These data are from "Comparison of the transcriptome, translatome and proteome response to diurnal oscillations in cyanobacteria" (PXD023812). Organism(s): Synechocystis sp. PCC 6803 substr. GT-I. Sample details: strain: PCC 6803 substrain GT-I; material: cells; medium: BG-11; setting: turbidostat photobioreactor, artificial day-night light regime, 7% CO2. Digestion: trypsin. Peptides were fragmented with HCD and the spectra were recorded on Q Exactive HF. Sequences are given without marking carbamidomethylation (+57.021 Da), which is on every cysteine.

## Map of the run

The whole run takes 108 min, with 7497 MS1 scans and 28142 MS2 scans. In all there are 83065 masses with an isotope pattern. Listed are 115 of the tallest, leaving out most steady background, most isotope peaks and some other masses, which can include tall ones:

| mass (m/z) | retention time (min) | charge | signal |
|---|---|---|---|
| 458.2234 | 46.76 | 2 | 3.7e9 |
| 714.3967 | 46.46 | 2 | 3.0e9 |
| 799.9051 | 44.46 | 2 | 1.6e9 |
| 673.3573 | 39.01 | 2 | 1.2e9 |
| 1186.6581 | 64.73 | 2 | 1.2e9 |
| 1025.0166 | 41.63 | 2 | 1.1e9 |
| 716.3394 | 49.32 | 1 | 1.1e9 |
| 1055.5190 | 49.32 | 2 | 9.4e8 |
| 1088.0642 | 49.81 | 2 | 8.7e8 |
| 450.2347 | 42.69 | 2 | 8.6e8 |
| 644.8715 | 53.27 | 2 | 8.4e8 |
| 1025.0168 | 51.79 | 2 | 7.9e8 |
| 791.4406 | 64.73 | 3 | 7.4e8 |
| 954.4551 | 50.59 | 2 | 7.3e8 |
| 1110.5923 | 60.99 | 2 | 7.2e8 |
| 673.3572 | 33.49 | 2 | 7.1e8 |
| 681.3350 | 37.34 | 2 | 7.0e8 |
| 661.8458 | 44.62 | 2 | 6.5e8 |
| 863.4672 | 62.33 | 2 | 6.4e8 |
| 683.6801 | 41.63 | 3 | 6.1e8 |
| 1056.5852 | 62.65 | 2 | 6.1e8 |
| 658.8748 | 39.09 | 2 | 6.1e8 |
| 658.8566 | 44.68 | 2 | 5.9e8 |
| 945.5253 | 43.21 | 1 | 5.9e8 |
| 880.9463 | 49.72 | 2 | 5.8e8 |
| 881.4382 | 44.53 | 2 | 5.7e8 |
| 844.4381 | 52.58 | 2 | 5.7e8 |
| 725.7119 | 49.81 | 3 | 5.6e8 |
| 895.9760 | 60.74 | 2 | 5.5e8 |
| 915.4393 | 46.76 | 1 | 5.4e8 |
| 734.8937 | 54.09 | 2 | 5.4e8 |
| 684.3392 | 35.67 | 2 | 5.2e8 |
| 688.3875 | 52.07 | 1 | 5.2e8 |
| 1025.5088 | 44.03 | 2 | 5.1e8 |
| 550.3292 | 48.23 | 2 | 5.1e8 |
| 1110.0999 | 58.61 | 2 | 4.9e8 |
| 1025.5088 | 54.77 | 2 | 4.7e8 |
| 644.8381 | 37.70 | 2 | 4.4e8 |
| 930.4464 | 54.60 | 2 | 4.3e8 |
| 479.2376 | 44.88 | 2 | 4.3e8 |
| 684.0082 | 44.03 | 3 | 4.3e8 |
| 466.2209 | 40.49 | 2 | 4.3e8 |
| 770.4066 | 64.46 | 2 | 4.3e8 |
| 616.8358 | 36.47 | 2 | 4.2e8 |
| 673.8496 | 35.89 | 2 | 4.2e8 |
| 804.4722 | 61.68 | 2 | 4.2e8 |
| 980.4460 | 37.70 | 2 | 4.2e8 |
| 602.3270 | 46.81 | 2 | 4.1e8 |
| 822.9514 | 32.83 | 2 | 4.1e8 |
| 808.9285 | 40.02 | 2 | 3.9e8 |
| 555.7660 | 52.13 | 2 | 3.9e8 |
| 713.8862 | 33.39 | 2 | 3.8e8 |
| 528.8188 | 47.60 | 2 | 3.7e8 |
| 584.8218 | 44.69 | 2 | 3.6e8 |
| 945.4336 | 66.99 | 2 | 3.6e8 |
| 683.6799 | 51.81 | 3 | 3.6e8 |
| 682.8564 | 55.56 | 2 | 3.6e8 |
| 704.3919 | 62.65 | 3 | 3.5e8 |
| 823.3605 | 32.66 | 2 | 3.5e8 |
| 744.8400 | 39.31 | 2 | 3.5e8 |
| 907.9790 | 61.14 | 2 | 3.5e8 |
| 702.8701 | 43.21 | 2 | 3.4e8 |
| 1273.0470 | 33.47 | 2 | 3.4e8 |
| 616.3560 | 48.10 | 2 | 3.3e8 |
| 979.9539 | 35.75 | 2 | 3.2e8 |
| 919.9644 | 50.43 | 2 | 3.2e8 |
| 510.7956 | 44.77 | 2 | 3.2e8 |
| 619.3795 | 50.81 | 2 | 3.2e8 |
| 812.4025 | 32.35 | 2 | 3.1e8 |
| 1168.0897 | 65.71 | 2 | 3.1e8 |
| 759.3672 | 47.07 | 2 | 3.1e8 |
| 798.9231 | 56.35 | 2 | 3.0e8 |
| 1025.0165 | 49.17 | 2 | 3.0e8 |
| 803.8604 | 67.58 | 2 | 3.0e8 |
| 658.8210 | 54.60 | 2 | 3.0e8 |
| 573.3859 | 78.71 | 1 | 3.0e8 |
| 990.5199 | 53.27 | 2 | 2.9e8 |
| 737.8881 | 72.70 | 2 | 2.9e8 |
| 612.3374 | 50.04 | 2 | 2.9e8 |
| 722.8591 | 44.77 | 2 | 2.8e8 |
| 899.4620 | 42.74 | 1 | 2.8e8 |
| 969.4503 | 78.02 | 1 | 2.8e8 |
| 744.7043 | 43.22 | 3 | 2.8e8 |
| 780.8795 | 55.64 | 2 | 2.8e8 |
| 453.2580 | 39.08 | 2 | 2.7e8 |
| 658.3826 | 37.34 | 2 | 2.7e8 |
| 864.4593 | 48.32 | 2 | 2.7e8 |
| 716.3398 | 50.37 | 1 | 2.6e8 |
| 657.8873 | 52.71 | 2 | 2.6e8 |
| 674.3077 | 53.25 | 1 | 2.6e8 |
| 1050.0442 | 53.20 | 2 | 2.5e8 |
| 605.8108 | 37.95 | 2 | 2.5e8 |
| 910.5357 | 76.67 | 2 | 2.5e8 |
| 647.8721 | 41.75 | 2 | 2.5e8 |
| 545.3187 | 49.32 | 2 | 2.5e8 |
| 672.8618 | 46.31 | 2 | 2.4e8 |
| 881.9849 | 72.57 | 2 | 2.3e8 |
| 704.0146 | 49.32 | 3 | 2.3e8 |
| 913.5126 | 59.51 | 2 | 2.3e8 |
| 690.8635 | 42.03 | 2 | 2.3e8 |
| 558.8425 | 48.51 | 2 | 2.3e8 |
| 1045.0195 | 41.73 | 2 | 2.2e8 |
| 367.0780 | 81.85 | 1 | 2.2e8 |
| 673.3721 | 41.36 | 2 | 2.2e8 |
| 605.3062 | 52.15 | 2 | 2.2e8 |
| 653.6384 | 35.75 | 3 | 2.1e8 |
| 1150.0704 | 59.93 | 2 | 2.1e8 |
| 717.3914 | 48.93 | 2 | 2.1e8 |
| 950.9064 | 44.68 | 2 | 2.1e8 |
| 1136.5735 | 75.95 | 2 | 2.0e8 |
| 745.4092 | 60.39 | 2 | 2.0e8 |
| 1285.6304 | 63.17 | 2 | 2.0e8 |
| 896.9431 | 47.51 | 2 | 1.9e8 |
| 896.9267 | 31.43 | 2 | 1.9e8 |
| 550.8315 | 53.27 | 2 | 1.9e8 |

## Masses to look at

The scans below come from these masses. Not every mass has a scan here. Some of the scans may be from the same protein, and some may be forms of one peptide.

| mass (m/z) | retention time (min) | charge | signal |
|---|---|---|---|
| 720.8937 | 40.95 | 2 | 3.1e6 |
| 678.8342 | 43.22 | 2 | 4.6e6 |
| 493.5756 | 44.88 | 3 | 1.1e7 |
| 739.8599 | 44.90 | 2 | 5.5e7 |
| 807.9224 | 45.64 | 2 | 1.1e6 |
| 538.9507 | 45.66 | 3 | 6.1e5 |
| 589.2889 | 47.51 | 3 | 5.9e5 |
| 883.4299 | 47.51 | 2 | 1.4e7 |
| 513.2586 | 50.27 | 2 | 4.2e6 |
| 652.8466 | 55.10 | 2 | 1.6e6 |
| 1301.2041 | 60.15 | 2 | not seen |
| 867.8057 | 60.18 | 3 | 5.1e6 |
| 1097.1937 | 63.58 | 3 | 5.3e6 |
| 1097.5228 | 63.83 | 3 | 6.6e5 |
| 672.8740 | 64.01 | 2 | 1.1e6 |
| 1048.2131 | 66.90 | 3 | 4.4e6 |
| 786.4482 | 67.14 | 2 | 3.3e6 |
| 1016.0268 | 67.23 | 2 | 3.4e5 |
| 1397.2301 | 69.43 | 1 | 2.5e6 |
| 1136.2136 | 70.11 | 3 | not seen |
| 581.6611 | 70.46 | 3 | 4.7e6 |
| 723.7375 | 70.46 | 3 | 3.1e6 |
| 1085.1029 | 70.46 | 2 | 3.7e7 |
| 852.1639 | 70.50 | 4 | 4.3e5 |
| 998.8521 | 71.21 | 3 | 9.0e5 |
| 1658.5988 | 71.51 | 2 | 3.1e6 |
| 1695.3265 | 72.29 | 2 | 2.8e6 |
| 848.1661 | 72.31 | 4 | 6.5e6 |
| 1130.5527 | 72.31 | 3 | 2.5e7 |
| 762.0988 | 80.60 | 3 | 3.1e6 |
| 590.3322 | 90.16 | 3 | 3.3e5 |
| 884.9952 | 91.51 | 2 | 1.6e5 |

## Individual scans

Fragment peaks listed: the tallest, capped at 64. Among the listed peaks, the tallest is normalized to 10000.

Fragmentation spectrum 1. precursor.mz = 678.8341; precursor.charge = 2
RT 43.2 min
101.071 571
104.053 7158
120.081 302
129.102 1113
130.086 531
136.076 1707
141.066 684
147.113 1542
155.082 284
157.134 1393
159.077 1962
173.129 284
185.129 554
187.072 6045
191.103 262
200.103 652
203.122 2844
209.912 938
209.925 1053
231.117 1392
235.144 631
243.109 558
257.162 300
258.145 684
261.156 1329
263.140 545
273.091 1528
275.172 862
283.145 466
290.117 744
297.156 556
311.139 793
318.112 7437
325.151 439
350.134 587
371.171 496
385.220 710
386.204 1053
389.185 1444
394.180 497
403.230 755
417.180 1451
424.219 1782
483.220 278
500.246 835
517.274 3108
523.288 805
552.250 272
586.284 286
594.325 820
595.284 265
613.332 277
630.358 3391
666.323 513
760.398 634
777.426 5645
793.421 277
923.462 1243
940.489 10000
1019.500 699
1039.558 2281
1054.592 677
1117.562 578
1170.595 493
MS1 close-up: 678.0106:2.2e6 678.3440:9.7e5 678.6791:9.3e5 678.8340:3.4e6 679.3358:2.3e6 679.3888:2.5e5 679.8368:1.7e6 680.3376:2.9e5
Suggested sequence: GEMVYFLNQQK
Estimated confidence: 99%
What each peak is: Q immonium = 101.071, M immonium = 104.053, F immonium = 120.081, y1-H2O = 129.102, y1-NH3 = 130.086, Y immonium = 136.076, y1 = 147.113, a2 = 159.077, b2 = 187.072, MV-CO internal = 203.122, MV internal = 231.117, VY-CO internal = 235.144, NQ internal = 243.109, y2-H2O = 257.162, y2-NH3 = 258.145, VY internal = 263.140, y2 = 275.172, YF-CO internal = 283.145, a3 = 290.117, YF internal = 311.139, b3 = 318.112, y3-H2O = 385.220, y3-NH3 = 386.204, a4 = 389.185, MVY internal = 394.180, y3 = 403.230, b4 = 417.180, y4-NH3 = 500.246, y4 = 517.274, VYFL internal = 523.288, y5-NH3 = 613.332, y5 = 630.358, y6-NH3 = 760.398, y6 = 777.426, y7-NH3 = 923.462, y7 = 940.489, y8 = 1039.558, y9 = 1170.595

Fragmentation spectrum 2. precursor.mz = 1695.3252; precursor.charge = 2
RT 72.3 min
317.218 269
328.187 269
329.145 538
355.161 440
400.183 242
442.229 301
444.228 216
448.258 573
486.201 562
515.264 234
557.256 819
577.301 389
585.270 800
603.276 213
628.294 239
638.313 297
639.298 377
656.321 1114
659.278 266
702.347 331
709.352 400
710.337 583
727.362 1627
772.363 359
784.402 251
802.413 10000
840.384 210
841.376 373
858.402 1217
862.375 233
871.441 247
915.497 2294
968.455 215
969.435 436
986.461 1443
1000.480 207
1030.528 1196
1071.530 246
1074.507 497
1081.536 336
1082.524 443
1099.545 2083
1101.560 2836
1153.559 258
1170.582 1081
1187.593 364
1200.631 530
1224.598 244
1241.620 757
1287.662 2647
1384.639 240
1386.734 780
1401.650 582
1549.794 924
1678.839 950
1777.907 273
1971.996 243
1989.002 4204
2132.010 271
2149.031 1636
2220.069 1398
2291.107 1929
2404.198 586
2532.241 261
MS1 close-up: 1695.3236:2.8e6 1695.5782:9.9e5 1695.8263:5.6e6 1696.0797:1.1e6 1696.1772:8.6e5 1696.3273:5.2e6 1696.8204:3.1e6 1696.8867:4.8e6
Suggested sequence: DLVNDVAMQIAACPNVEYVSVADIPQEMVAK
Estimated confidence: 99%
What each peak is: y3 = 317.218, b3 = 328.187, VND internal = 329.145, PQE internal = 355.161, NDVA internal = 400.183, b4 = 442.229, AMQI internal = 444.228, y4 = 448.258, PQEM internal = 486.201, b5 = 557.256, y5 = 577.301, PQEMV internal = 585.270, PNVEY internal = 603.276, b6-H2O = 638.313, b6-NH3 = 639.298, b6 = 656.321, PNVEYV internal = 702.347, b7-H2O = 709.352, b7-NH3 = 710.337, b7 = 727.362, y7-H2O = 784.402, y7 = 802.413, b8-H2O = 840.384, b8-NH3 = 841.376, b8 = 858.402, y8 = 915.497, b9-H2O = 968.455, b9-NH3 = 969.435, b9 = 986.461, y9 = 1030.528, b10-H2O = 1081.536, b10-NH3 = 1082.524, b10 = 1099.545, y10 = 1101.560, b11-NH3 = 1153.559, b11 = 1170.582, y11 = 1200.631, b12-NH3 = 1224.598, b12 = 1241.620, y12 = 1287.662, y13 = 1386.734, b13 = 1401.650, y14 = 1549.794, y15 = 1678.839, y16 = 1777.907, y18 = 1989.002, y19-NH3 = 2132.010, y19 = 2149.031, y20 = 2220.069, y21 = 2291.107, y22 = 2404.198, y23 = 2532.241

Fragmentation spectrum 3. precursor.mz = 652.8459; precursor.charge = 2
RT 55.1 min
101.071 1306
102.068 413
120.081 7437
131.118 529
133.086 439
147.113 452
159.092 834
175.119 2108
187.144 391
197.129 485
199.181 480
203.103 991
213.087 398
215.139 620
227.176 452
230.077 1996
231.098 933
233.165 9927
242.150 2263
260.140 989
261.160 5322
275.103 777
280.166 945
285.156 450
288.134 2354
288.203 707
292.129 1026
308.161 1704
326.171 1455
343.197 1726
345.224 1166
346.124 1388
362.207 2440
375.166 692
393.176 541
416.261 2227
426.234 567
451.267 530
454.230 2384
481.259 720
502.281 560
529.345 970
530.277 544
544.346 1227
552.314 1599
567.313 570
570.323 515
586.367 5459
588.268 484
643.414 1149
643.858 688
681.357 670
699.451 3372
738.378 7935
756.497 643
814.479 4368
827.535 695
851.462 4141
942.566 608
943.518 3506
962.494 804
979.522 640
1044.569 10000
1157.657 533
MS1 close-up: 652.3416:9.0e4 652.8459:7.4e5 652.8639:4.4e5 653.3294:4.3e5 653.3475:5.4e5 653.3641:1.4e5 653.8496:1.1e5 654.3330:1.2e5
Suggested sequence: (-17.03)-QTLQLGETYIR
Estimated confidence: 99%
What each peak is: Q immonium = 101.071, y1 = 175.119, b2 = 213.087, y2 = 288.203, b3-H2O = 308.161, b3 = 326.171, TLQ internal = 343.197, y7^2 = 426.234, y3 = 451.267, b4 = 454.230, y8-H2O^2 = 481.259, y4 = 552.314, b5 = 567.313, y5 = 681.357, y6 = 738.378, y7 = 851.462, y8-NH3 = 962.494, y8 = 979.522
Another precursor seems to contribute: FLTEDLGIAGLR/2 at m/z 652.86, with b2 = 261.160, y3 = 345.224, b3 = 362.207, y4 = 416.261, y5 = 529.345, y6 = 586.367, y7 = 699.451, y8 = 814.479, y9 = 943.518, y10 = 1044.569, y11 = 1157.657

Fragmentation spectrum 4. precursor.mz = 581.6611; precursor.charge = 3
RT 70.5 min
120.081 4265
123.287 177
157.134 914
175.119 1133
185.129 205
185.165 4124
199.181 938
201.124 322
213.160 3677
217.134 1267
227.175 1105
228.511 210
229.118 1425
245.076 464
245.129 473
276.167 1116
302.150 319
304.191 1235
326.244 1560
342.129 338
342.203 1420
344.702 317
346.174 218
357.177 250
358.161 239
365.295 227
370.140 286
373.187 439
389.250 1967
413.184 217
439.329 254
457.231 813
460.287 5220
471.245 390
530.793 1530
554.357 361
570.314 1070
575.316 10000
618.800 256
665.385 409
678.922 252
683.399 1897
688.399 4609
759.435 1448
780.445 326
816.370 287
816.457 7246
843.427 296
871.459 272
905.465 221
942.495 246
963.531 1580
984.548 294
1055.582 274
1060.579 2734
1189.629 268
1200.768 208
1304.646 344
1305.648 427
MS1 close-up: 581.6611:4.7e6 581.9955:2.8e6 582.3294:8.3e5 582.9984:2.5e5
Suggested sequence: VLLLDEPFGALDALTR
Estimated confidence: 99%
What each peak is: F immonium = 120.081, AL-CO internal = 157.134, y1 = 175.119, AL internal = 185.129, a2 = 185.165, LL-CO internal = 199.181, LD-CO internal = 201.124, b2 = 213.160, PF-CO internal = 217.134, LL internal = 227.175, LD internal = 229.118, DE internal = 245.076, PF internal = 245.129, y2 = 276.167, PFG internal = 302.150, b3 = 326.244, DEP internal = 342.129, LLD internal = 342.203, y6^2 = 344.702, GALD internal = 357.177, LDE internal = 358.161, PFGA internal = 373.187, y3 = 389.250, b4 = 439.329, y4 = 460.287, LLDE internal = 471.245, y10^2 = 530.793, b5 = 554.357, y5 = 575.316, b6-H2O = 665.385, b6 = 683.399, y6 = 688.399, y7 = 759.435, b7 = 780.445, y8 = 816.457, y9 = 963.531, b9 = 984.548, b10 = 1055.582, y10 = 1060.579, y11 = 1189.629, y12 = 1304.646, y12+i = 1305.648

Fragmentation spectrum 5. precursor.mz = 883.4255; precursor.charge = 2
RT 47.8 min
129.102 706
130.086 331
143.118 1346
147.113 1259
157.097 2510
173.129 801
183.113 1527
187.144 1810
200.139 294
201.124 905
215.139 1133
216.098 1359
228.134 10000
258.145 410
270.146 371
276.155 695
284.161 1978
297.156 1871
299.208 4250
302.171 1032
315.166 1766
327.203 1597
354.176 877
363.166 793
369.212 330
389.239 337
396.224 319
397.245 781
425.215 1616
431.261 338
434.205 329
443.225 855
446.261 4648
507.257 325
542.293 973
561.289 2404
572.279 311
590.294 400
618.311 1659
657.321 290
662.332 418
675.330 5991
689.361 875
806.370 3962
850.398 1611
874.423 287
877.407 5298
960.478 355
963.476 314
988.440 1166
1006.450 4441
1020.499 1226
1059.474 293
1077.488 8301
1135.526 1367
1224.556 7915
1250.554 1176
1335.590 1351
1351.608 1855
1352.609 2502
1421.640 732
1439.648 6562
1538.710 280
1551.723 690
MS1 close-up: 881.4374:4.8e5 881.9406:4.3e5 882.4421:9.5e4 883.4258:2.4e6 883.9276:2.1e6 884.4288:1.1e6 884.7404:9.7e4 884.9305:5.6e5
Suggested sequence: VGAVSQFAEAMGGN(+0.98)GLEK
Estimated confidence: 99%
What each peak is: a2 = 129.102, y1-NH3 = 130.086, y1 = 147.113, b2 = 157.097, a3 = 200.139, SQ internal = 216.098, b3 = 228.134, y2-H2O = 258.145, y2 = 276.155, VSQ-H2O internal = 297.156, a4 = 299.208, VSQ internal = 315.166, b4 = 327.203, SQF internal = 363.166, y3 = 389.239, b5-H2O = 396.224, SQFA internal = 434.205, y4 = 446.261, b6 = 542.293, y5 = 561.289, y6 = 618.311, y7-H2O = 657.321, y7 = 675.330, b7 = 689.361, y8 = 806.370, parent-H2O^2 = 874.423, y9 = 877.407, b10 = 960.478, y10-H2O = 988.440, y10 = 1006.450, y11-H2O = 1059.474, y11 = 1077.488, y12 = 1224.556, y13-NH3 = 1335.590, y13 = 1352.609, y14-H2O = 1421.640, y14 = 1439.648, y15 = 1538.710

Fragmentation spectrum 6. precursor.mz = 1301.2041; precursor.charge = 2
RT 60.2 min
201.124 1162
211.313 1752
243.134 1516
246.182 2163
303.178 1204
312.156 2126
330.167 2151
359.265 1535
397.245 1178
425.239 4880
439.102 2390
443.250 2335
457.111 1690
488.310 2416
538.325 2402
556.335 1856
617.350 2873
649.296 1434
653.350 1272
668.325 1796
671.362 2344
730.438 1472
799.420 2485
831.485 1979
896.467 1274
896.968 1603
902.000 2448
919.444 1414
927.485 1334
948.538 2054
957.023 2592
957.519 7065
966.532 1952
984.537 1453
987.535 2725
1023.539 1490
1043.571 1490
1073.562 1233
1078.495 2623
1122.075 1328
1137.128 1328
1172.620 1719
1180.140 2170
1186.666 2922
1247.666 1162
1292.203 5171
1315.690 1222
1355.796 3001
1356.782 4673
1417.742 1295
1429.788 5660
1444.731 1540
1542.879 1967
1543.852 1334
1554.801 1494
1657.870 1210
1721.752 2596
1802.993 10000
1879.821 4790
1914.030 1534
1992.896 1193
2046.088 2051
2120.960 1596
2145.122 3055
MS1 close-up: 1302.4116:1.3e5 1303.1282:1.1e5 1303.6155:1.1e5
Suggested sequence: ELSLLDQPYIKDQNLTIEELVK
Estimated confidence: 99%
What each peak is: LS internal = 201.124, b2 = 243.134, y2 = 246.182, b3-H2O = 312.156, b3 = 330.167, y3 = 359.265, b4-H2O = 425.239, b4 = 443.250, y4 = 488.310, b5-H2O = 538.325, b5 = 556.335, y5 = 617.350, b6-H2O = 653.350, b6 = 671.362, y6 = 730.438, b7 = 799.420, y7 = 831.485, b8 = 896.467, y15^2 = 902.000, b16-H2O^2 = 927.485, y16-H2O^2 = 957.023, y16-NH3^2 = 957.519, y17^2 = 1023.539, b19^2 = 1122.075, b10 = 1172.620, y20^2 = 1180.140, y10 = 1186.666, parent-H2O^2 = 1292.203, y12 = 1429.788, y13 = 1542.879, y15 = 1802.993, y16-NH3 = 1914.030, y17 = 2046.088

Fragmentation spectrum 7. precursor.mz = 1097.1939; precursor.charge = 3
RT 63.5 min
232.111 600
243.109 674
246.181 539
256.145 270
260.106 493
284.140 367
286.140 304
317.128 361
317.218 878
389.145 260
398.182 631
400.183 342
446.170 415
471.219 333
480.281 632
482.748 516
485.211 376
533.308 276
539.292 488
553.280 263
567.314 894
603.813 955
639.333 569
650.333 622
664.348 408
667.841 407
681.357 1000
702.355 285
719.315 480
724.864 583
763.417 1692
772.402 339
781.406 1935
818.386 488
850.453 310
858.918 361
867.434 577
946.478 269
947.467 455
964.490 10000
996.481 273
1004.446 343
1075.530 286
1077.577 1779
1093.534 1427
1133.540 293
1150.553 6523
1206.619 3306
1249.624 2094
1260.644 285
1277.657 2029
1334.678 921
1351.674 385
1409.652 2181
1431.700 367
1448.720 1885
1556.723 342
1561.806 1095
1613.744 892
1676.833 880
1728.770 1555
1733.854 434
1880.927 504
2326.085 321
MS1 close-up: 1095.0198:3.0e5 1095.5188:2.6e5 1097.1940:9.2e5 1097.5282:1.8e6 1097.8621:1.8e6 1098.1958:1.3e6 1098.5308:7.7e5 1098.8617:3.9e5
Suggested sequence: LPPPQMVSNLEAGNIDGFCVGEPWNSYAVK
Estimated confidence: 60%
Competing matches: PLPPQMVSNLEAGNIDGFCVGEPWNSYAVK (confidence 40%)
These differ by one swap of neighbours.
What each peak is, assuming the first: QM-CO internal = 232.111, AGN internal = 243.109, y2 = 246.181, PW-CO internal = 256.145, QM internal = 260.106, PW internal = 284.140, IDG internal = 286.140, CVG internal = 317.128, y3 = 317.218, PWN internal = 398.182, GNID internal = 400.183, CVGE internal = 446.170, y4 = 480.281, y8^2 = 482.748, PWNS internal = 485.211, b5 = 533.308, PPQMV internal = 553.280, y5 = 567.314, PPPQMV internal = 650.333, b6 = 664.348, y6 = 681.357, PWNSYA internal = 719.315, b7 = 763.417, b8 = 850.453, y7 = 867.434, b9-H2O = 946.478, b9-NH3 = 947.467, b9 = 964.490, y9-H2O = 1075.530, b10 = 1077.577, y9 = 1093.534, y10 = 1150.553, b11 = 1206.619, y11 = 1249.624, b12 = 1277.657, b13 = 1334.678, y12 = 1409.652, b14-NH3 = 1431.700, b14 = 1448.720, y13 = 1556.723, b15 = 1561.806, y14 = 1613.744, b16 = 1676.833, y15 = 1728.770, b17 = 1733.854, b18 = 1880.927, b22 = 2326.085

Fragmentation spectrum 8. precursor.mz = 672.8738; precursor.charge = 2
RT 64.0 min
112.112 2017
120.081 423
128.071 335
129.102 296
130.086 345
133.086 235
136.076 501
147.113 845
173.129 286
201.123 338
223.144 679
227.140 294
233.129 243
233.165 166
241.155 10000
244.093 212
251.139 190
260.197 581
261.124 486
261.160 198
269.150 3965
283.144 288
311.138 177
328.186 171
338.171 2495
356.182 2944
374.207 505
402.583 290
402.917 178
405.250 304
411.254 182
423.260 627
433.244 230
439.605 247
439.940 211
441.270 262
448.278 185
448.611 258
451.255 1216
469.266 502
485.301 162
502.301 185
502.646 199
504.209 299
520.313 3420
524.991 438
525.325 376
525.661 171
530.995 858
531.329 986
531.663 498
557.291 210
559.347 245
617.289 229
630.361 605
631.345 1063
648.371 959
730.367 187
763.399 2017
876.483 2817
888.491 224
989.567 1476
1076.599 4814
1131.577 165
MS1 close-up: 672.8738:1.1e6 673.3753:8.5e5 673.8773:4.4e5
Suggested sequence: (+26.02)-ELSLLDQPYIK
Estimated confidence: 85%
Competing matches: another sequence or form (confidence 15%)
What each peak is: a1 = 128.071, y1-H2O = 129.102, y1-NH3 = 130.086, Y immonium = 136.076, y1 = 147.113, LS-CO internal = 173.129, LS internal = 201.123, PY-CO internal = 233.129, a2 = 241.155, DQ internal = 244.093, b2-H2O = 251.139, y2 = 260.197, PY internal = 261.124, b2 = 269.150, a3 = 328.186, b3-H2O = 338.171, b3 = 356.182, PYI internal = 374.207, y3-H2O = 405.250, y3 = 423.260, a4 = 441.270, b4-H2O = 451.255, b4 = 469.266, y4-H2O = 502.301, DQPY internal = 504.209, y4 = 520.313, y5-NH3 = 631.345, y5 = 648.371, y6 = 763.399, y7 = 876.483, y8 = 989.567, y9 = 1076.599

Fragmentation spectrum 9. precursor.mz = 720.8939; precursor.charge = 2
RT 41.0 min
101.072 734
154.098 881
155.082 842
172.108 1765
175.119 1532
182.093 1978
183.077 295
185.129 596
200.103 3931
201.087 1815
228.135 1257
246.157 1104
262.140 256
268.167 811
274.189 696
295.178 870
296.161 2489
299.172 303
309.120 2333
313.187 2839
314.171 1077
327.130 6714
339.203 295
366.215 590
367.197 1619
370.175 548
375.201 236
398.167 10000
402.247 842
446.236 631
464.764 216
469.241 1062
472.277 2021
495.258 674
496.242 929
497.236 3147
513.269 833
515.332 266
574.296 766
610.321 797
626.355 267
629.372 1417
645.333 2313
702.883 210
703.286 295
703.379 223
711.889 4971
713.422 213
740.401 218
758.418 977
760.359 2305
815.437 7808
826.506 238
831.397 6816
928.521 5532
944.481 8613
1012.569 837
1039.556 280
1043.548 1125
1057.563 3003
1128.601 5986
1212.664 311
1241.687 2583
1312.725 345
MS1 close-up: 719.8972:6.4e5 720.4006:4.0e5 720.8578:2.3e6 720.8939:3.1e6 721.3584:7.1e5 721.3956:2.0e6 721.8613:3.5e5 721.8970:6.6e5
Suggested sequence: QAIAELGENIQVR
Estimated confidence: 99%
What each peak is: a1 = 101.072, a2 = 172.108, y1 = 175.119, b2-H2O = 182.093, b2-NH3 = 183.077, AI internal = 185.129, b2 = 200.103, AE internal = 201.087, NI internal = 228.135, y2 = 274.189, b3-H2O = 295.178, b3-NH3 = 296.161, b3 = 313.187, IAE internal = 314.171, b4-H2O = 366.215, b4-NH3 = 367.197, y3 = 402.247, y8^2 = 464.764, b5-H2O = 495.258, b5-NH3 = 496.242, b5 = 513.269, y4 = 515.332, b6 = 626.355, y5 = 629.372, parent-H2O^2 = 711.889, y6-H2O = 740.401, y6 = 758.418, y7 = 815.437, y8 = 928.521, y9 = 1057.563, y10 = 1128.601, y11 = 1241.687, y12 = 1312.725

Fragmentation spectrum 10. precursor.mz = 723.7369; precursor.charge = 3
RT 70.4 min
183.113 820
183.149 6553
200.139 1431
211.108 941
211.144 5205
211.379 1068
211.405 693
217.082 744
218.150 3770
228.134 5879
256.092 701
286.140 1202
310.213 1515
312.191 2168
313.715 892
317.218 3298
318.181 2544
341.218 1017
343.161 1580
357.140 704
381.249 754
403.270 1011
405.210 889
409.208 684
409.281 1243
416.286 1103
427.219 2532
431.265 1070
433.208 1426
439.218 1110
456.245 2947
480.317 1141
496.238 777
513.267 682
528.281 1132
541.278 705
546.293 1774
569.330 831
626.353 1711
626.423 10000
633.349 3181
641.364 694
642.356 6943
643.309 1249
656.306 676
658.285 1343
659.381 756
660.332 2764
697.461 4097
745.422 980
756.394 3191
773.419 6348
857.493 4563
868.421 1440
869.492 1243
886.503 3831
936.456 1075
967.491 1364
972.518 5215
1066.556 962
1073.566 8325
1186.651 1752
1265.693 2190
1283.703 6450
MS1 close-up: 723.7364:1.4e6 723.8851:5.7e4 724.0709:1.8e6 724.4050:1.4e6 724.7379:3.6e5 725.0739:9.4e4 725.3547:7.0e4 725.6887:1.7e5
Suggested sequence: INLDLGFIPLTDCAPLVVAK
Estimated confidence: 99%
What each peak is: IP-CO internal = 183.149, a2 = 200.139, b2-NH3 = 211.108, IP internal = 211.144, TD internal = 217.082, y2 = 218.150, b2 = 228.134, DLG internal = 286.140, PLV internal = 310.213, PLT internal = 312.191, y6^2 = 313.715, y3 = 317.218, LGF internal = 318.181, b3 = 341.218, NLD internal = 343.161, APLV internal = 381.249, PLVV internal = 409.281, y4 = 416.286, PLTD internal = 427.219, LGFI internal = 431.265, DLGF internal = 433.208, b4-NH3 = 439.218, b4 = 456.245, PLVVA internal = 480.317, y10-H2O^2 = 528.281, b5 = 569.330, b6 = 626.353, y6 = 626.423, y12-H2O^2 = 633.349, y12^2 = 642.356, PLTDCA internal = 658.285, y7 = 697.461, a7 = 745.422, b7-NH3 = 756.394, b7 = 773.419, y8 = 857.493, b8 = 886.503, y9 = 972.518, y10 = 1073.566, y11 = 1186.651, y12-H2O = 1265.693, y12 = 1283.703

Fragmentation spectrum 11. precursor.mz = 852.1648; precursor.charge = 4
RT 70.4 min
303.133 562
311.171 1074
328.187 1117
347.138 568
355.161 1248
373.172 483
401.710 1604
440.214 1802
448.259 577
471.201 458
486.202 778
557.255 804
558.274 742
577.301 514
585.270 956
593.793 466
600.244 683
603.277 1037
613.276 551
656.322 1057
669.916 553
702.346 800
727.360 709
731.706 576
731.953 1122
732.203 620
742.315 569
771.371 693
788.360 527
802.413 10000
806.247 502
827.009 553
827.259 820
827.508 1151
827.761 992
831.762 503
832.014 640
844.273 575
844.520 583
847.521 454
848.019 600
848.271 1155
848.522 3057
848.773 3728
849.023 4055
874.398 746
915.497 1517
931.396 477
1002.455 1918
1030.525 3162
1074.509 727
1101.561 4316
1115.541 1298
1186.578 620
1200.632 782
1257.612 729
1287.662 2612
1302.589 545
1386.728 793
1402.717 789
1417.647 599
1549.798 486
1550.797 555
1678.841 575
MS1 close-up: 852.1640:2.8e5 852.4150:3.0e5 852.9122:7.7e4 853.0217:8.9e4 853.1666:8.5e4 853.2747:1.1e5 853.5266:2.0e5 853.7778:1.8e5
Against scan 2, this peptide measures about 15.99 Da heavier. The peaks in common include that scan's y8, y9, y10, y11, y12, y13, y14 and y15. Shifted by that mass: that scan's b8 to 874.398, b9 to 1002.455, b10 to 1115.541, b11 to 1186.578, b12 to 1257.612.
Suggested sequence: DLVNDVAM(+15.99)QIAACPNVEYVSVADIPQEMVAK
Estimated confidence: 99%
What each peak is: PNV internal = 311.171, b3 = 328.187, AM(+15.99)Q internal = 347.138, PQE internal = 355.161, SVAD internal = 373.172, y7^2 = 401.710, PNVE internal = 440.214, y4 = 448.259, CPNV internal = 471.201, PQEM internal = 486.202, b5 = 557.255, y5 = 577.301, PQEMV internal = 585.270, PNVEY internal = 603.277, b6 = 656.322, PNVEYV internal = 702.346, b7 = 727.360, y7 = 802.413, b8 = 874.398, y8 = 915.497, b9 = 1002.455, y9 = 1030.525, y10 = 1101.561, b10 = 1115.541, b11 = 1186.578, y11 = 1200.632, b12 = 1257.612, y12 = 1287.662, y13 = 1386.728, b13 = 1417.647, y14 = 1549.798, y14+i = 1550.797, y15 = 1678.841

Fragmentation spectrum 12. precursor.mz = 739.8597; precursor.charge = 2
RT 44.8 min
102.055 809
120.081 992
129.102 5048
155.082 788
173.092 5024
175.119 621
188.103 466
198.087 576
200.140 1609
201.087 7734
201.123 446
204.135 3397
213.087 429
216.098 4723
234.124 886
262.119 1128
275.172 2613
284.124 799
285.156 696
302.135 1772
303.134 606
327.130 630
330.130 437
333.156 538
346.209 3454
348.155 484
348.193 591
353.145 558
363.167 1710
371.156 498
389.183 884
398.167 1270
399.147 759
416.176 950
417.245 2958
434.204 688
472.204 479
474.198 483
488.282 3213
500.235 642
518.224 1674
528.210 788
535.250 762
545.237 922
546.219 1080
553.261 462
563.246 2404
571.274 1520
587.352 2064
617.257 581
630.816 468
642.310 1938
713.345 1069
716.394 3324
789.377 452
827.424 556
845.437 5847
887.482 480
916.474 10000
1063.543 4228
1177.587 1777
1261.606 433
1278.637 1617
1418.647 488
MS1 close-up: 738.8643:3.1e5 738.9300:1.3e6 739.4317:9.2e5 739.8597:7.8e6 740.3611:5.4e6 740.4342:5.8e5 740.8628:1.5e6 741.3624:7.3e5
Suggested sequence: AETNFAEEVAAAAKG
Estimated confidence: 99%
What each peak is: E immonium = 102.055, F immonium = 120.081, a2 = 173.092, TN-CO internal = 188.103, TN-H2O internal = 198.087, AK internal = 200.140, b2 = 201.087, y2 = 204.135, TN internal = 216.098, NF-CO internal = 234.124, NF internal = 262.119, y3 = 275.172, b3-H2O = 284.124, AAAA internal = 285.156, b3 = 302.135, AEE internal = 330.130, NFA internal = 333.156, y4 = 346.209, FAE internal = 348.155, TNF internal = 363.167, b4-H2O = 398.167, b4-NH3 = 399.147, b4 = 416.176, y5 = 417.245, TNFA internal = 434.204, y6 = 488.282, a5 = 535.250, b5-H2O = 545.237, b5-NH3 = 546.219, b5 = 563.246, y7 = 587.352, b6-NH3 = 617.257, y13-H2O^2 = 630.816, y8 = 716.394, y9-H2O = 827.424, y9 = 845.437, y10 = 916.474, y11 = 1063.543, y12 = 1177.587, y13-NH3 = 1261.606, y13 = 1278.637

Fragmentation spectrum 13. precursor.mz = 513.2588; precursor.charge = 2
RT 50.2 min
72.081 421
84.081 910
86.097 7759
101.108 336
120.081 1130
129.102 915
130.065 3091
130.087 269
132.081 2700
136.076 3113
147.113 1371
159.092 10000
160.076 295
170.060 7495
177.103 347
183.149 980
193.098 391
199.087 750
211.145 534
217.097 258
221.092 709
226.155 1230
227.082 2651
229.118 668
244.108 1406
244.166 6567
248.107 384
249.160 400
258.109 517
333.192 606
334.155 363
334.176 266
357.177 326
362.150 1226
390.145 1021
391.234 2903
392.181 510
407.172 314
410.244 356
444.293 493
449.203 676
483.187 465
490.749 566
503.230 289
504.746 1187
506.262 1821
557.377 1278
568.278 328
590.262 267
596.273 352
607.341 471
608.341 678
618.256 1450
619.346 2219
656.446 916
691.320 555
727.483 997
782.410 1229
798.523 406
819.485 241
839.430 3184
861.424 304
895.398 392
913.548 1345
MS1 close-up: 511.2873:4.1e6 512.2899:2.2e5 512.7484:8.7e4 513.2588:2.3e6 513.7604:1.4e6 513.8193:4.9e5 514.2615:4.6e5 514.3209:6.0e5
Suggested sequence: WGYIDFPK
Estimated confidence: 99%
What each peak is: K-NH3 immonium = 84.081, L/I immonium = 86.097, K immonium = 101.108, F immonium = 120.081, y1-H2O = 129.102, y1-NH3 = 130.087, Y immonium = 136.076, y1 = 147.113, W immonium = 159.092, GY-CO internal = 193.098, GY internal = 221.092, y2-H2O = 226.155, ID internal = 229.118, b2 = 244.108, y2 = 244.166, GYI internal = 334.176, y3 = 391.234, YID internal = 392.181, b3 = 407.172, GYID internal = 449.203, parent-NH3^2 = 504.746, y4 = 506.262, y5 = 619.346, y6 = 782.410, y7 = 839.430

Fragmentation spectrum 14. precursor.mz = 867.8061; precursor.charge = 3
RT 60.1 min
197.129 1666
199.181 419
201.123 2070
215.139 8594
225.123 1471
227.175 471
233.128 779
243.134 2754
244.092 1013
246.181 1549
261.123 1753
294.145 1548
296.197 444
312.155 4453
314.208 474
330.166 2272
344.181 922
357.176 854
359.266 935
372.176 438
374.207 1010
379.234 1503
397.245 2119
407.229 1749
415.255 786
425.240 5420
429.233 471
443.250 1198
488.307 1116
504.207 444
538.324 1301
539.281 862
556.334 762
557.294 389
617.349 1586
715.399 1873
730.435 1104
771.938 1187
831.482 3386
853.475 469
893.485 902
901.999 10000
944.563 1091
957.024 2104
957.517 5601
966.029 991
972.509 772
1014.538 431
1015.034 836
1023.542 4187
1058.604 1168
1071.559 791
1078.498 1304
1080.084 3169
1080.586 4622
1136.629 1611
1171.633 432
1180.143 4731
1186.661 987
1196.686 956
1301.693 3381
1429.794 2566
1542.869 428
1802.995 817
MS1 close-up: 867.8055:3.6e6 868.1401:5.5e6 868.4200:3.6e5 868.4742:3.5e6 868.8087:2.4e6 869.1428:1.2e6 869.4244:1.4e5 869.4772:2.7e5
The same neutral mass as scan 6, at another charge and at about the same time. The peaks in common include that scan's y7, y10, y12, y13, y15, y15^2, y17^2 and y20^2.
Suggested sequence: ELSLLDQPYIKDQNLTIEELVK
Estimated confidence: 99%
What each peak is: LL-CO internal = 199.181, LS internal = 201.123, a2 = 215.139, b2-H2O = 225.123, LL internal = 227.175, PY-CO internal = 233.128, b2 = 243.134, DQ internal = 244.092, y2 = 246.181, PY internal = 261.123, LSL-H2O internal = 296.197, b3-H2O = 312.155, LSL internal = 314.208, b3 = 330.166, TIE internal = 344.181, LDQ internal = 357.176, y3 = 359.266, IEE internal = 372.176, PYI internal = 374.207, a4 = 415.255, b4-H2O = 425.240, SLLD internal = 429.233, b4 = 443.250, y4 = 488.307, DQPY internal = 504.207, b5-H2O = 538.324, b5 = 556.334, y5 = 617.349, y12^2 = 715.399, y6 = 730.435, y13^2 = 771.938, y7 = 831.482, y14^2 = 853.475, y15-NH3^2 = 893.485, y15^2 = 901.999, y8 = 944.563, y16-H2O^2 = 957.024, y16-NH3^2 = 957.517, y16^2 = 966.029, y17-H2O^2 = 1014.538, y17-NH3^2 = 1015.034, y17^2 = 1023.542, y9 = 1058.604, y18^2 = 1080.084, y18^2+i = 1080.586, y19^2 = 1136.629, y20-NH3^2 = 1171.633, y20^2 = 1180.143, y10 = 1186.661, y11 = 1301.693, y12 = 1429.794, y13 = 1542.869, y15 = 1802.995

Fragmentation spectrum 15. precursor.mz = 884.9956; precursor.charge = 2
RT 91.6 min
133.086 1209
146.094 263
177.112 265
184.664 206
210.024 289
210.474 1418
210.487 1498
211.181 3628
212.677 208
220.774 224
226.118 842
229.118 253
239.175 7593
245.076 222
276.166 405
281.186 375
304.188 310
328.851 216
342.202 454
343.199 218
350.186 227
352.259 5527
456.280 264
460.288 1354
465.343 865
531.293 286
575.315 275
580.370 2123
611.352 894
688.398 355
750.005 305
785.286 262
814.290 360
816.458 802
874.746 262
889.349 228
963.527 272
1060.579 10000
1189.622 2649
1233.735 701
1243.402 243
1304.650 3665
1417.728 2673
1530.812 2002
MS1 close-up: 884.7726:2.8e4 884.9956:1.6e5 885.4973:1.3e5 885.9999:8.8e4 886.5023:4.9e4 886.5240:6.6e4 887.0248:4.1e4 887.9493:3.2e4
Relative to scan 4, this peptide measures about 26.02 Da heavier. The peaks in common include that scan's y4, y5, y6, y8, y9, y10, y11 and y12. Shifted by that mass: scan 4's b2 to 239.175, b3 to 352.259, b4 to 465.343, b5 to 580.370.
Suggested sequence: (+26.02)-VLLLDEPFGALDALTR
Estimated confidence: 85%
Competing matches: another sequence or form (confidence 15%)
What each peak is: a2 = 211.181, LD internal = 229.118, b2 = 239.175, DE internal = 245.076, y2 = 276.166, LLD internal = 342.202, b3 = 352.259, y4 = 460.288, b4 = 465.343, y5 = 575.315, b5 = 580.370, y6 = 688.398, y8 = 816.458, y9 = 963.527, y10 = 1060.579, y11 = 1189.622, y12 = 1304.650, y13 = 1417.728, y14 = 1530.812

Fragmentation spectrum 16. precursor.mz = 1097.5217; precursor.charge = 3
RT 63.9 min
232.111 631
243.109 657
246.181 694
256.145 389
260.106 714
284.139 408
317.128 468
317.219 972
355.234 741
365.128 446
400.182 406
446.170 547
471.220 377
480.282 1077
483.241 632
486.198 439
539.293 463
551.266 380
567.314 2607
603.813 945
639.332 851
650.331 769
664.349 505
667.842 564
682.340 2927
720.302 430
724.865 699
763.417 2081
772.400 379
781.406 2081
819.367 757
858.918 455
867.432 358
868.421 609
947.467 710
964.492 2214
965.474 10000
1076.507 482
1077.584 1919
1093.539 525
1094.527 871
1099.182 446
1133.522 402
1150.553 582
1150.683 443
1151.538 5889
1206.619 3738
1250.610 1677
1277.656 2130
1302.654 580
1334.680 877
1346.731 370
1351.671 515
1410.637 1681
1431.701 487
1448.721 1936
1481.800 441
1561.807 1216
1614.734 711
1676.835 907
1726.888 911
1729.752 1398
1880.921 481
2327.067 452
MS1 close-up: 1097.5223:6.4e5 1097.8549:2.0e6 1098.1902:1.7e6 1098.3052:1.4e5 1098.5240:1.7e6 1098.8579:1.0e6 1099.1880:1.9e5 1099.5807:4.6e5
Suggested sequence: PLPPQMVSNLEAGNIDGFCVGEPWN(+0.98)SYAVK
Estimated confidence: 50%
Competing matches: LPPPQMVSNLEAGNIDGFCVGEPWN(+0.98)SYAVK (confidence 25%); another sequence or form (confidence 25%)
These differ by one swap of neighbours.
What each peak is, assuming the first: QM-CO internal = 232.111, AGN internal = 243.109, y2 = 246.181, PW-CO internal = 256.145, QM internal = 260.106, PW internal = 284.139, CVG internal = 317.128, y3 = 317.219, GFC internal = 365.128, GNID internal = 400.182, CVGE internal = 446.170, y4 = 480.282, y8^2 = 483.241, PWN(+0.98)S internal = 486.198, y5 = 567.314, b6 = 664.349, y6 = 682.340, PWN(+0.98)SYA internal = 720.302, b7 = 763.417, y7 = 868.421, b9-NH3 = 947.467, b9 = 964.492, y8 = 965.474, y9-H2O = 1076.507, b10 = 1077.584, y10-H2O = 1133.522, y10 = 1151.538, b11 = 1206.619, y11 = 1250.610, b12 = 1277.656, b13 = 1334.680, y12 = 1410.637, b14-NH3 = 1431.701, b14 = 1448.721, b15 = 1561.807, y14 = 1614.734, b16 = 1676.835, y15 = 1729.752, b18 = 1880.921, y21 = 2327.067

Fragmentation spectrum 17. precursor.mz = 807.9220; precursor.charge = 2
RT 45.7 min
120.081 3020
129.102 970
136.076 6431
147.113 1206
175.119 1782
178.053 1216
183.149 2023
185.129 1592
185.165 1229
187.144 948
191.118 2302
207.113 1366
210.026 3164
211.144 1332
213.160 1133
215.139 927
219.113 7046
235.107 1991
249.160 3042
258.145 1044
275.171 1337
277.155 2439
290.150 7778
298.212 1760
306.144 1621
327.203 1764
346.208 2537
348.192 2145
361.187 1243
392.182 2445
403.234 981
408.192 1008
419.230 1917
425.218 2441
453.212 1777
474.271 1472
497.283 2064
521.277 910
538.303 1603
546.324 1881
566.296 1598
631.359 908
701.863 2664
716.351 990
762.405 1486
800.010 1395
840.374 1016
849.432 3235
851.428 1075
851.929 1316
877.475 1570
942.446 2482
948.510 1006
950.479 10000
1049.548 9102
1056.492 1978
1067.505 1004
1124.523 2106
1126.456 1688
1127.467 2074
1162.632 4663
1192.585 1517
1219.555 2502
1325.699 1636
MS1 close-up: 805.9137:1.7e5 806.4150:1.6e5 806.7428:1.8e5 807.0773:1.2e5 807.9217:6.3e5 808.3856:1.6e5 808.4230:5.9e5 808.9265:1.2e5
Suggested sequence: FAAYLVTSTDSLAQK
Estimated confidence: 99%
What each peak is: F immonium = 120.081, y1-H2O = 129.102, Y immonium = 136.076, y1 = 147.113, LA internal = 185.129, LV-CO internal = 185.165, a2 = 191.118, AY-CO internal = 207.113, LV internal = 213.160, b2 = 219.113, AY internal = 235.107, YL-CO internal = 249.160, y2-NH3 = 258.145, y2 = 275.171, YL internal = 277.155, b3 = 290.150, AAY internal = 306.144, y3 = 346.208, AYL internal = 348.192, AAYL internal = 419.230, y8^2 = 425.218, b4 = 453.212, a5 = 538.303, y5 = 546.324, b5 = 566.296, y7 = 762.405, y8 = 849.432, y9 = 950.479, y10 = 1049.548, y11 = 1162.632, y12 = 1325.699

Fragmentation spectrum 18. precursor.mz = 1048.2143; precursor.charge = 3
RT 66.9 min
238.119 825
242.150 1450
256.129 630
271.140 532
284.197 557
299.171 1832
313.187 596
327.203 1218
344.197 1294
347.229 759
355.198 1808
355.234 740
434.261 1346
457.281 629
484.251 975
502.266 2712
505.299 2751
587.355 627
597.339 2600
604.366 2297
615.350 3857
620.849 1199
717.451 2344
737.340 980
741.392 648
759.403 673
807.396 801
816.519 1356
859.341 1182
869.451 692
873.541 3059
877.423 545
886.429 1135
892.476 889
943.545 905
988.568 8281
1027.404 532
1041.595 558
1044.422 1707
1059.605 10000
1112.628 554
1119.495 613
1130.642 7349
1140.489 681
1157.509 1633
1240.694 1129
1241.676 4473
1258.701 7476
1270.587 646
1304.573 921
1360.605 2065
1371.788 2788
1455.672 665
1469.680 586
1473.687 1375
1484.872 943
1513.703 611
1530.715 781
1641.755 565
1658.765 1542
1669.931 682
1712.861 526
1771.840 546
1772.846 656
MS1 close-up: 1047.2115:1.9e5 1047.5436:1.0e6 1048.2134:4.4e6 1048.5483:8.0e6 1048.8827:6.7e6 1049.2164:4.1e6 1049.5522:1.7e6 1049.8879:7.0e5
Suggested sequence: GTPVFIGSGADEDNIGQLIQAAN(+0.98)GVIVASSLK
Estimated confidence: 99%
What each peak is: b3-H2O = 238.119, QL internal = 242.150, b3 = 256.129, QAA internal = 271.140, IVA internal = 284.197, IGQ internal = 299.171, IQA internal = 313.187, a4 = 327.203, PVF internal = 344.197, y3 = 347.229, b4 = 355.198, QLI internal = 355.234, y4 = 434.261, PVFI internal = 457.281, b5-H2O = 484.251, b5 = 502.266, y5 = 505.299, a6 = 587.355, b6-H2O = 597.339, y6 = 604.366, b6 = 615.350, y13-H2O^2 = 620.849, y7 = 717.451, b8-H2O = 741.392, b8 = 759.403, y8 = 816.519, b10-H2O = 869.451, y9 = 873.541, y10 = 988.568, y11-H2O = 1041.595, y11 = 1059.605, y12-H2O = 1112.628, y12 = 1130.642, y13-H2O = 1240.694, y13-NH3 = 1241.676, y13 = 1258.701, b14 = 1360.605, y14 = 1371.788, b15-H2O = 1455.672, b15 = 1473.687, y15 = 1484.872, b16 = 1530.715, b17 = 1658.765, b18 = 1771.840, b18+i = 1772.846

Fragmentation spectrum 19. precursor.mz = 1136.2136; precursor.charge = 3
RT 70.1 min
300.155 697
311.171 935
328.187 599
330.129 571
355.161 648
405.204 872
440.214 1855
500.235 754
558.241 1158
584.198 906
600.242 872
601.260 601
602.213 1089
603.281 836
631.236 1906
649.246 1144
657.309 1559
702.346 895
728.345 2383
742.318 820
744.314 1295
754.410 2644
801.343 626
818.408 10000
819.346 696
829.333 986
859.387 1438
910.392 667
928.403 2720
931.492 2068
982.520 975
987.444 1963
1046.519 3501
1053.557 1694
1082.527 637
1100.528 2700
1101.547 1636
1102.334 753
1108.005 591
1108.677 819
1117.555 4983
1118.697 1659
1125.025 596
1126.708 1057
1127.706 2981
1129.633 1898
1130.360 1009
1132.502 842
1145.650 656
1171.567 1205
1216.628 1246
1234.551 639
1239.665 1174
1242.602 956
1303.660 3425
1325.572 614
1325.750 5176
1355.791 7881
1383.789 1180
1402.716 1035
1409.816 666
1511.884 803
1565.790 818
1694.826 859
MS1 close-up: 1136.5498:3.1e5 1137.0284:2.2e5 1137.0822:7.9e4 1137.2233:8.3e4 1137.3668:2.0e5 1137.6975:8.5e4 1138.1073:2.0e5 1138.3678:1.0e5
Against scan 11, the neutral mass is about 0.99 Da heavier. Recurring here: that scan's b3. Moved by the same mass: scan 11's b5 to 558.241, b6 to 657.309, b7 to 728.345.
Suggested sequence: DLVN(+0.98)DVAMQIAACPNVEYVSVADIPQEM(+15.99)VAK
Estimated confidence: 95%
What each peak is: ADI internal = 300.155, PNV internal = 311.171, b3 = 328.187, VN(+0.98)D internal = 330.129, PQE internal = 355.161, PNVE internal = 440.214, b5 = 558.241, PNVEY internal = 603.281, b6 = 657.309, PNVEYV internal = 702.346, b7 = 728.345, y7-CH4SO = 754.410, y7 = 818.408, b8 = 859.387, y8 = 931.492, y9-CH4SO = 982.520, b9 = 987.444, y9 = 1046.519, y10-CH4SO = 1053.557, b10-H2O = 1082.527, b10 = 1100.528, y10 = 1117.555, b11 = 1171.567, y11 = 1216.628, y12-CH4SO = 1239.665, b12 = 1242.602, y12 = 1303.660, y13 = 1402.716, y14 = 1565.790, y15 = 1694.826

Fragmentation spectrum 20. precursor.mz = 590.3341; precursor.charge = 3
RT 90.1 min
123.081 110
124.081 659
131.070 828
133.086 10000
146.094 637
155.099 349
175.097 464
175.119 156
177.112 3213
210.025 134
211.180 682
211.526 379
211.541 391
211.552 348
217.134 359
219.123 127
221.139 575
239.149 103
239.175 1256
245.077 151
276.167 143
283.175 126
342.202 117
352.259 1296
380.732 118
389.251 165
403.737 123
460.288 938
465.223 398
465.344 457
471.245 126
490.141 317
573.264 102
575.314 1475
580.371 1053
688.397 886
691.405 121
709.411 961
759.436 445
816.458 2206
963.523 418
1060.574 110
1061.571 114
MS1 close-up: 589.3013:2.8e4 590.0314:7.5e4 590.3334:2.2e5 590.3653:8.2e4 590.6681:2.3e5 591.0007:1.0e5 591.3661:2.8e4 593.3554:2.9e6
The same neutral mass as scan 15, in a different charge state, but 2 min earlier. Recurring here: that scan's b5, y2, y4, y5, y6, y8, y9 and y10.
Suggested sequence: (+26.02)-VLLLDEPFGALDALTR
Estimated confidence: 85%
Competing matches: another sequence or form (confidence 15%)
What each peak is: y1 = 175.119, a2 = 211.180, b2 = 239.175, y2 = 276.167, LLD internal = 342.202, b3 = 352.259, y3 = 389.251, y4 = 460.288, b4 = 465.344, LLDE internal = 471.245, y5 = 575.314, b5 = 580.371, y6 = 688.397, b6-H2O = 691.405, b6 = 709.411, y7 = 759.436, y8 = 816.458, y9 = 963.523, y10 = 1060.574, y10+i = 1061.571

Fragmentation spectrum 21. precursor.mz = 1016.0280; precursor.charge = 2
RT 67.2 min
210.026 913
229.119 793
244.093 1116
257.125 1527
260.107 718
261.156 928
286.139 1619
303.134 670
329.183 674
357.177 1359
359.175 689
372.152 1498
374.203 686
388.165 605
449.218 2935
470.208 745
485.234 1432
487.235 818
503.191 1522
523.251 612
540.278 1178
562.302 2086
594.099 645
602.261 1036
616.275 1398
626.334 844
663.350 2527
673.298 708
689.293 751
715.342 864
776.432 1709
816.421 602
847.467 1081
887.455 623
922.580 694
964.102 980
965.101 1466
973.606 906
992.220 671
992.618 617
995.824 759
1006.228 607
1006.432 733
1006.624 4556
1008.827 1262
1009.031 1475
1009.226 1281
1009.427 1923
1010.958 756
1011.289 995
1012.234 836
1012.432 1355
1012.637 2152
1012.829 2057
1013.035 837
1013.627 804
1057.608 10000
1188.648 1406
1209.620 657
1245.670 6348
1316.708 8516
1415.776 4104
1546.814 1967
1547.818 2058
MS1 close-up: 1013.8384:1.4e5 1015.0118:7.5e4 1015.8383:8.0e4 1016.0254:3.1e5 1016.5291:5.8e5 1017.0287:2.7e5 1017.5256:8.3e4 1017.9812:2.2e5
Suggested sequence: LDGAQMVAGMPLALTLGMGGK
Estimated confidence: 99%
What each peak is: b2 = 229.119, DGA internal = 244.093, GAQ internal = 257.125, QM internal = 260.107, y3 = 261.156, b3 = 286.139, a4 = 329.183, b4 = 357.177, QMV internal = 359.175, DGAQ internal = 372.152, GAQM internal = 388.165, y5 = 449.218, b5 = 485.234, y6 = 562.302, b6 = 616.275, y7 = 663.350, b7 = 715.342, y8 = 776.432, y9 = 847.467, y11 = 1057.608, y12 = 1188.648, y13 = 1245.670, y14 = 1316.708, y15 = 1415.776, y16 = 1546.814, y16+i = 1547.818

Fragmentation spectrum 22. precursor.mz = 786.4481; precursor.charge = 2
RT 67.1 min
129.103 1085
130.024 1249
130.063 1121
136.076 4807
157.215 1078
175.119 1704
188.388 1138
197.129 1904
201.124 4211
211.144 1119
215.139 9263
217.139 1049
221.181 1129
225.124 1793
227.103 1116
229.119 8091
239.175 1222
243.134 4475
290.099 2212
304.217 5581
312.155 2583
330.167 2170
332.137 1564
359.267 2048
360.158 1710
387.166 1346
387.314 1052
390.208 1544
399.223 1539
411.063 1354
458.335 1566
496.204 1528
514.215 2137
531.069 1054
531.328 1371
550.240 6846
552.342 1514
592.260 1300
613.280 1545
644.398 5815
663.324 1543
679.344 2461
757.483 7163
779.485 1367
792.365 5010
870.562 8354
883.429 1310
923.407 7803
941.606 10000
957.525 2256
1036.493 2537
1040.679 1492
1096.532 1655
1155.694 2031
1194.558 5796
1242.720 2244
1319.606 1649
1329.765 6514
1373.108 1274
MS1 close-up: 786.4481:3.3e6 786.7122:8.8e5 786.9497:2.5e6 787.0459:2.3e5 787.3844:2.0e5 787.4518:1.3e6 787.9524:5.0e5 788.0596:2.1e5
Suggested sequence: ELSSDVAILADVLVK
Estimated confidence: 99%
What each peak is: y1-H2O = 129.103, LS internal = 201.124, a2 = 215.139, b2-H2O = 225.124, b2 = 243.134, SSD internal = 290.099, b3-H2O = 312.155, b3 = 330.167, y3 = 359.267, DVAI internal = 399.223, y4 = 458.335, b5-H2O = 514.215, b6-H2O = 613.280, y6 = 644.398, y7 = 757.483, y8 = 870.562, y9 = 941.606, y10 = 1040.679, y11 = 1155.694, y12 = 1242.720, y13 = 1329.765

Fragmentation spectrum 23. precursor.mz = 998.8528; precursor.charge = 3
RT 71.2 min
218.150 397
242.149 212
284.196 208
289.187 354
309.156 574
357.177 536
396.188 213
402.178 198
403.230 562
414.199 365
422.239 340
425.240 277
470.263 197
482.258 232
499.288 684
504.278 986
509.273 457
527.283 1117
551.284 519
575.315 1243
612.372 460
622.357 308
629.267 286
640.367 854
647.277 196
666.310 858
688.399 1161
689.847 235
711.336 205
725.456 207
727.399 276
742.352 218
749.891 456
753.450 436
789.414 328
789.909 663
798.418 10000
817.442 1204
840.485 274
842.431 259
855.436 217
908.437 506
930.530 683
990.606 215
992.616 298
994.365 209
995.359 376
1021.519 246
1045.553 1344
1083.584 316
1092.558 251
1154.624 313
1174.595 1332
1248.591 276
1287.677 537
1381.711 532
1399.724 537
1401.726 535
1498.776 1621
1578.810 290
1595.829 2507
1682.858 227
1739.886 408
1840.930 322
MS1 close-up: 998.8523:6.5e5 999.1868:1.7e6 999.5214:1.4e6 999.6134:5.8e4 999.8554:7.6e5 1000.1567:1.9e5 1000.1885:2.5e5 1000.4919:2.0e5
Suggested sequence: GLADGIILSGWATGSPPNLEDLELATNAAK
Estimated confidence: 99%
What each peak is: y2 = 218.150, b3 = 242.149, GII internal = 284.196, y3 = 289.187, PPN internal = 309.156, b4 = 357.177, b5-H2O = 396.188, SGWA internal = 402.178, y4 = 403.230, b5 = 414.199, PPNL internal = 422.239, a6 = 499.288, y5 = 504.278, b6-H2O = 509.273, b6 = 527.283, PPNLE internal = 551.284, y6 = 575.315, a7 = 612.372, b7-H2O = 622.357, b7 = 640.367, PPNLED internal = 666.310, y7 = 688.399, a8 = 725.456, y14^2 = 749.891, b8 = 753.450, y15-H2O^2 = 789.414, y15-NH3^2 = 789.909, y15^2 = 798.418, y8 = 817.442, b9 = 840.485, y9 = 930.530, y10 = 1045.553, b11 = 1083.584, b12 = 1154.624, y11 = 1174.595, y12 = 1287.677, b15-H2O = 1381.711, b15 = 1399.724, y13 = 1401.726, y14 = 1498.776, y15-NH3 = 1578.810, y15 = 1595.829, y16 = 1682.858, y17 = 1739.886, y18 = 1840.930

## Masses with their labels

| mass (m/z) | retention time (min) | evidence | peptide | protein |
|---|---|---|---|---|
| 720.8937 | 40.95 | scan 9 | QAIAELGENIQVR | tsf |
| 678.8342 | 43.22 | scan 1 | GEMVYFLNQQK | nrtC |
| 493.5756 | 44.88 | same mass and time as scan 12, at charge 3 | AETNFAEEVAAAAKG | tsf |
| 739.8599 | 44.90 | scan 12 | AETNFAEEVAAAAKG | tsf |
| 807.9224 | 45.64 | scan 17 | FAAYLVTSTDSLAQK | Slr1794 protein (P72799) |
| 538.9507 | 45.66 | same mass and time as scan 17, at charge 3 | FAAYLVTSTDSLAQK | Slr1794 protein (P72799) |
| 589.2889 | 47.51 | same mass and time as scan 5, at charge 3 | VGAVSQFAEAMGGN(+0.98)GLEK | nrtC |
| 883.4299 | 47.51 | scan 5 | VGAVSQFAEAMGGN(+0.98)GLEK | nrtC |
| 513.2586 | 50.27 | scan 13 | WGYIDFPK | nrtC |
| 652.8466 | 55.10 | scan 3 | (-17.03)-QTLQLGETYIR | valS |
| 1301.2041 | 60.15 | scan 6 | ELSLLDQPYIKDQNLTIEELVK | tsf |
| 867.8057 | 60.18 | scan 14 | ELSLLDQPYIKDQNLTIEELVK | tsf |
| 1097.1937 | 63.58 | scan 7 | LPPPQMVSNLEAGNIDGFCVGEPWNSYAVK (uncertain) | nrtC, if the peptide is right |
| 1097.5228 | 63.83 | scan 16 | PLPPQMVSNLEAGNIDGFCVGEPWN(+0.98)SYAVK (only a guess) | - |
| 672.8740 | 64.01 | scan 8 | (+26.02)-ELSLLDQPYIK | tsf |
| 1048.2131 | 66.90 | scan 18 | GTPVFIGSGADEDNIGQLIQAAN(+0.98)GVIVASSLK | btpA |
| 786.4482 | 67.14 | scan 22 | ELSSDVAILADVLVK | btpA |
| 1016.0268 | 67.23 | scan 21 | LDGAQMVAGMPLALTLGMGGK | nrtC |
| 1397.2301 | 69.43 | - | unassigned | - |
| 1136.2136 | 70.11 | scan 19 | DLVN(+0.98)DVAMQIAACPNVEYVSVADIPQEM(+15.99)VAK | tsf |
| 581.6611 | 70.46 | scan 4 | VLLLDEPFGALDALTR | nrtC |
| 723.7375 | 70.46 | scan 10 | INLDLGFIPLTDCAPLVVAK | nrtC |
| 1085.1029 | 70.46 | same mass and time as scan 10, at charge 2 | INLDLGFIPLTDCAPLVVAK | nrtC |
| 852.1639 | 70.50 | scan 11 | DLVNDVAM(+15.99)QIAACPNVEYVSVADIPQEMVAK | tsf |
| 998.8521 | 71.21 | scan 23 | GLADGIILSGWATGSPPNLEDLELATNAAK | btpA |
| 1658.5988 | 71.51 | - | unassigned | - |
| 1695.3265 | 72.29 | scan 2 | DLVNDVAMQIAACPNVEYVSVADIPQEMVAK | tsf |
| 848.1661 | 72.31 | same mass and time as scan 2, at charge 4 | DLVNDVAMQIAACPNVEYVSVADIPQEMVAK | tsf |
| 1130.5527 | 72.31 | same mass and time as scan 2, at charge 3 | DLVNDVAMQIAACPNVEYVSVADIPQEMVAK | tsf |
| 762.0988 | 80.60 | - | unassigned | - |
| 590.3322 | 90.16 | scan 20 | (+26.02)-VLLLDEPFGALDALTR | nrtC |
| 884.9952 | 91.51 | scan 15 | (+26.02)-VLLLDEPFGALDALTR | nrtC |

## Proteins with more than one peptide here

- Scans 1, 4, 5, 10, 13, 15, 20 and 21: 6 peptides of Nitrate import ATP-binding protein NrtC (nrtC, P73450). These scans cover residues 159-174, 248-258, 263-300, 333-353 and 588-595 of its 670 residues. Scan 7 may belong here too.
- Scans 2, 6, 8, 9, 11, 12, 14 and 19: 5 peptides of Elongation factor Ts (tsf, P74070). These scans cover residues 93-123, 156-190 and 204-218 of its 218 residues.
- Scans 18, 22 and 23: 3 peptides of Photosystem I biogenesis protein BtpA (btpA, P72966). These scans cover residues 145-159 and 180-241 of its 287 residues.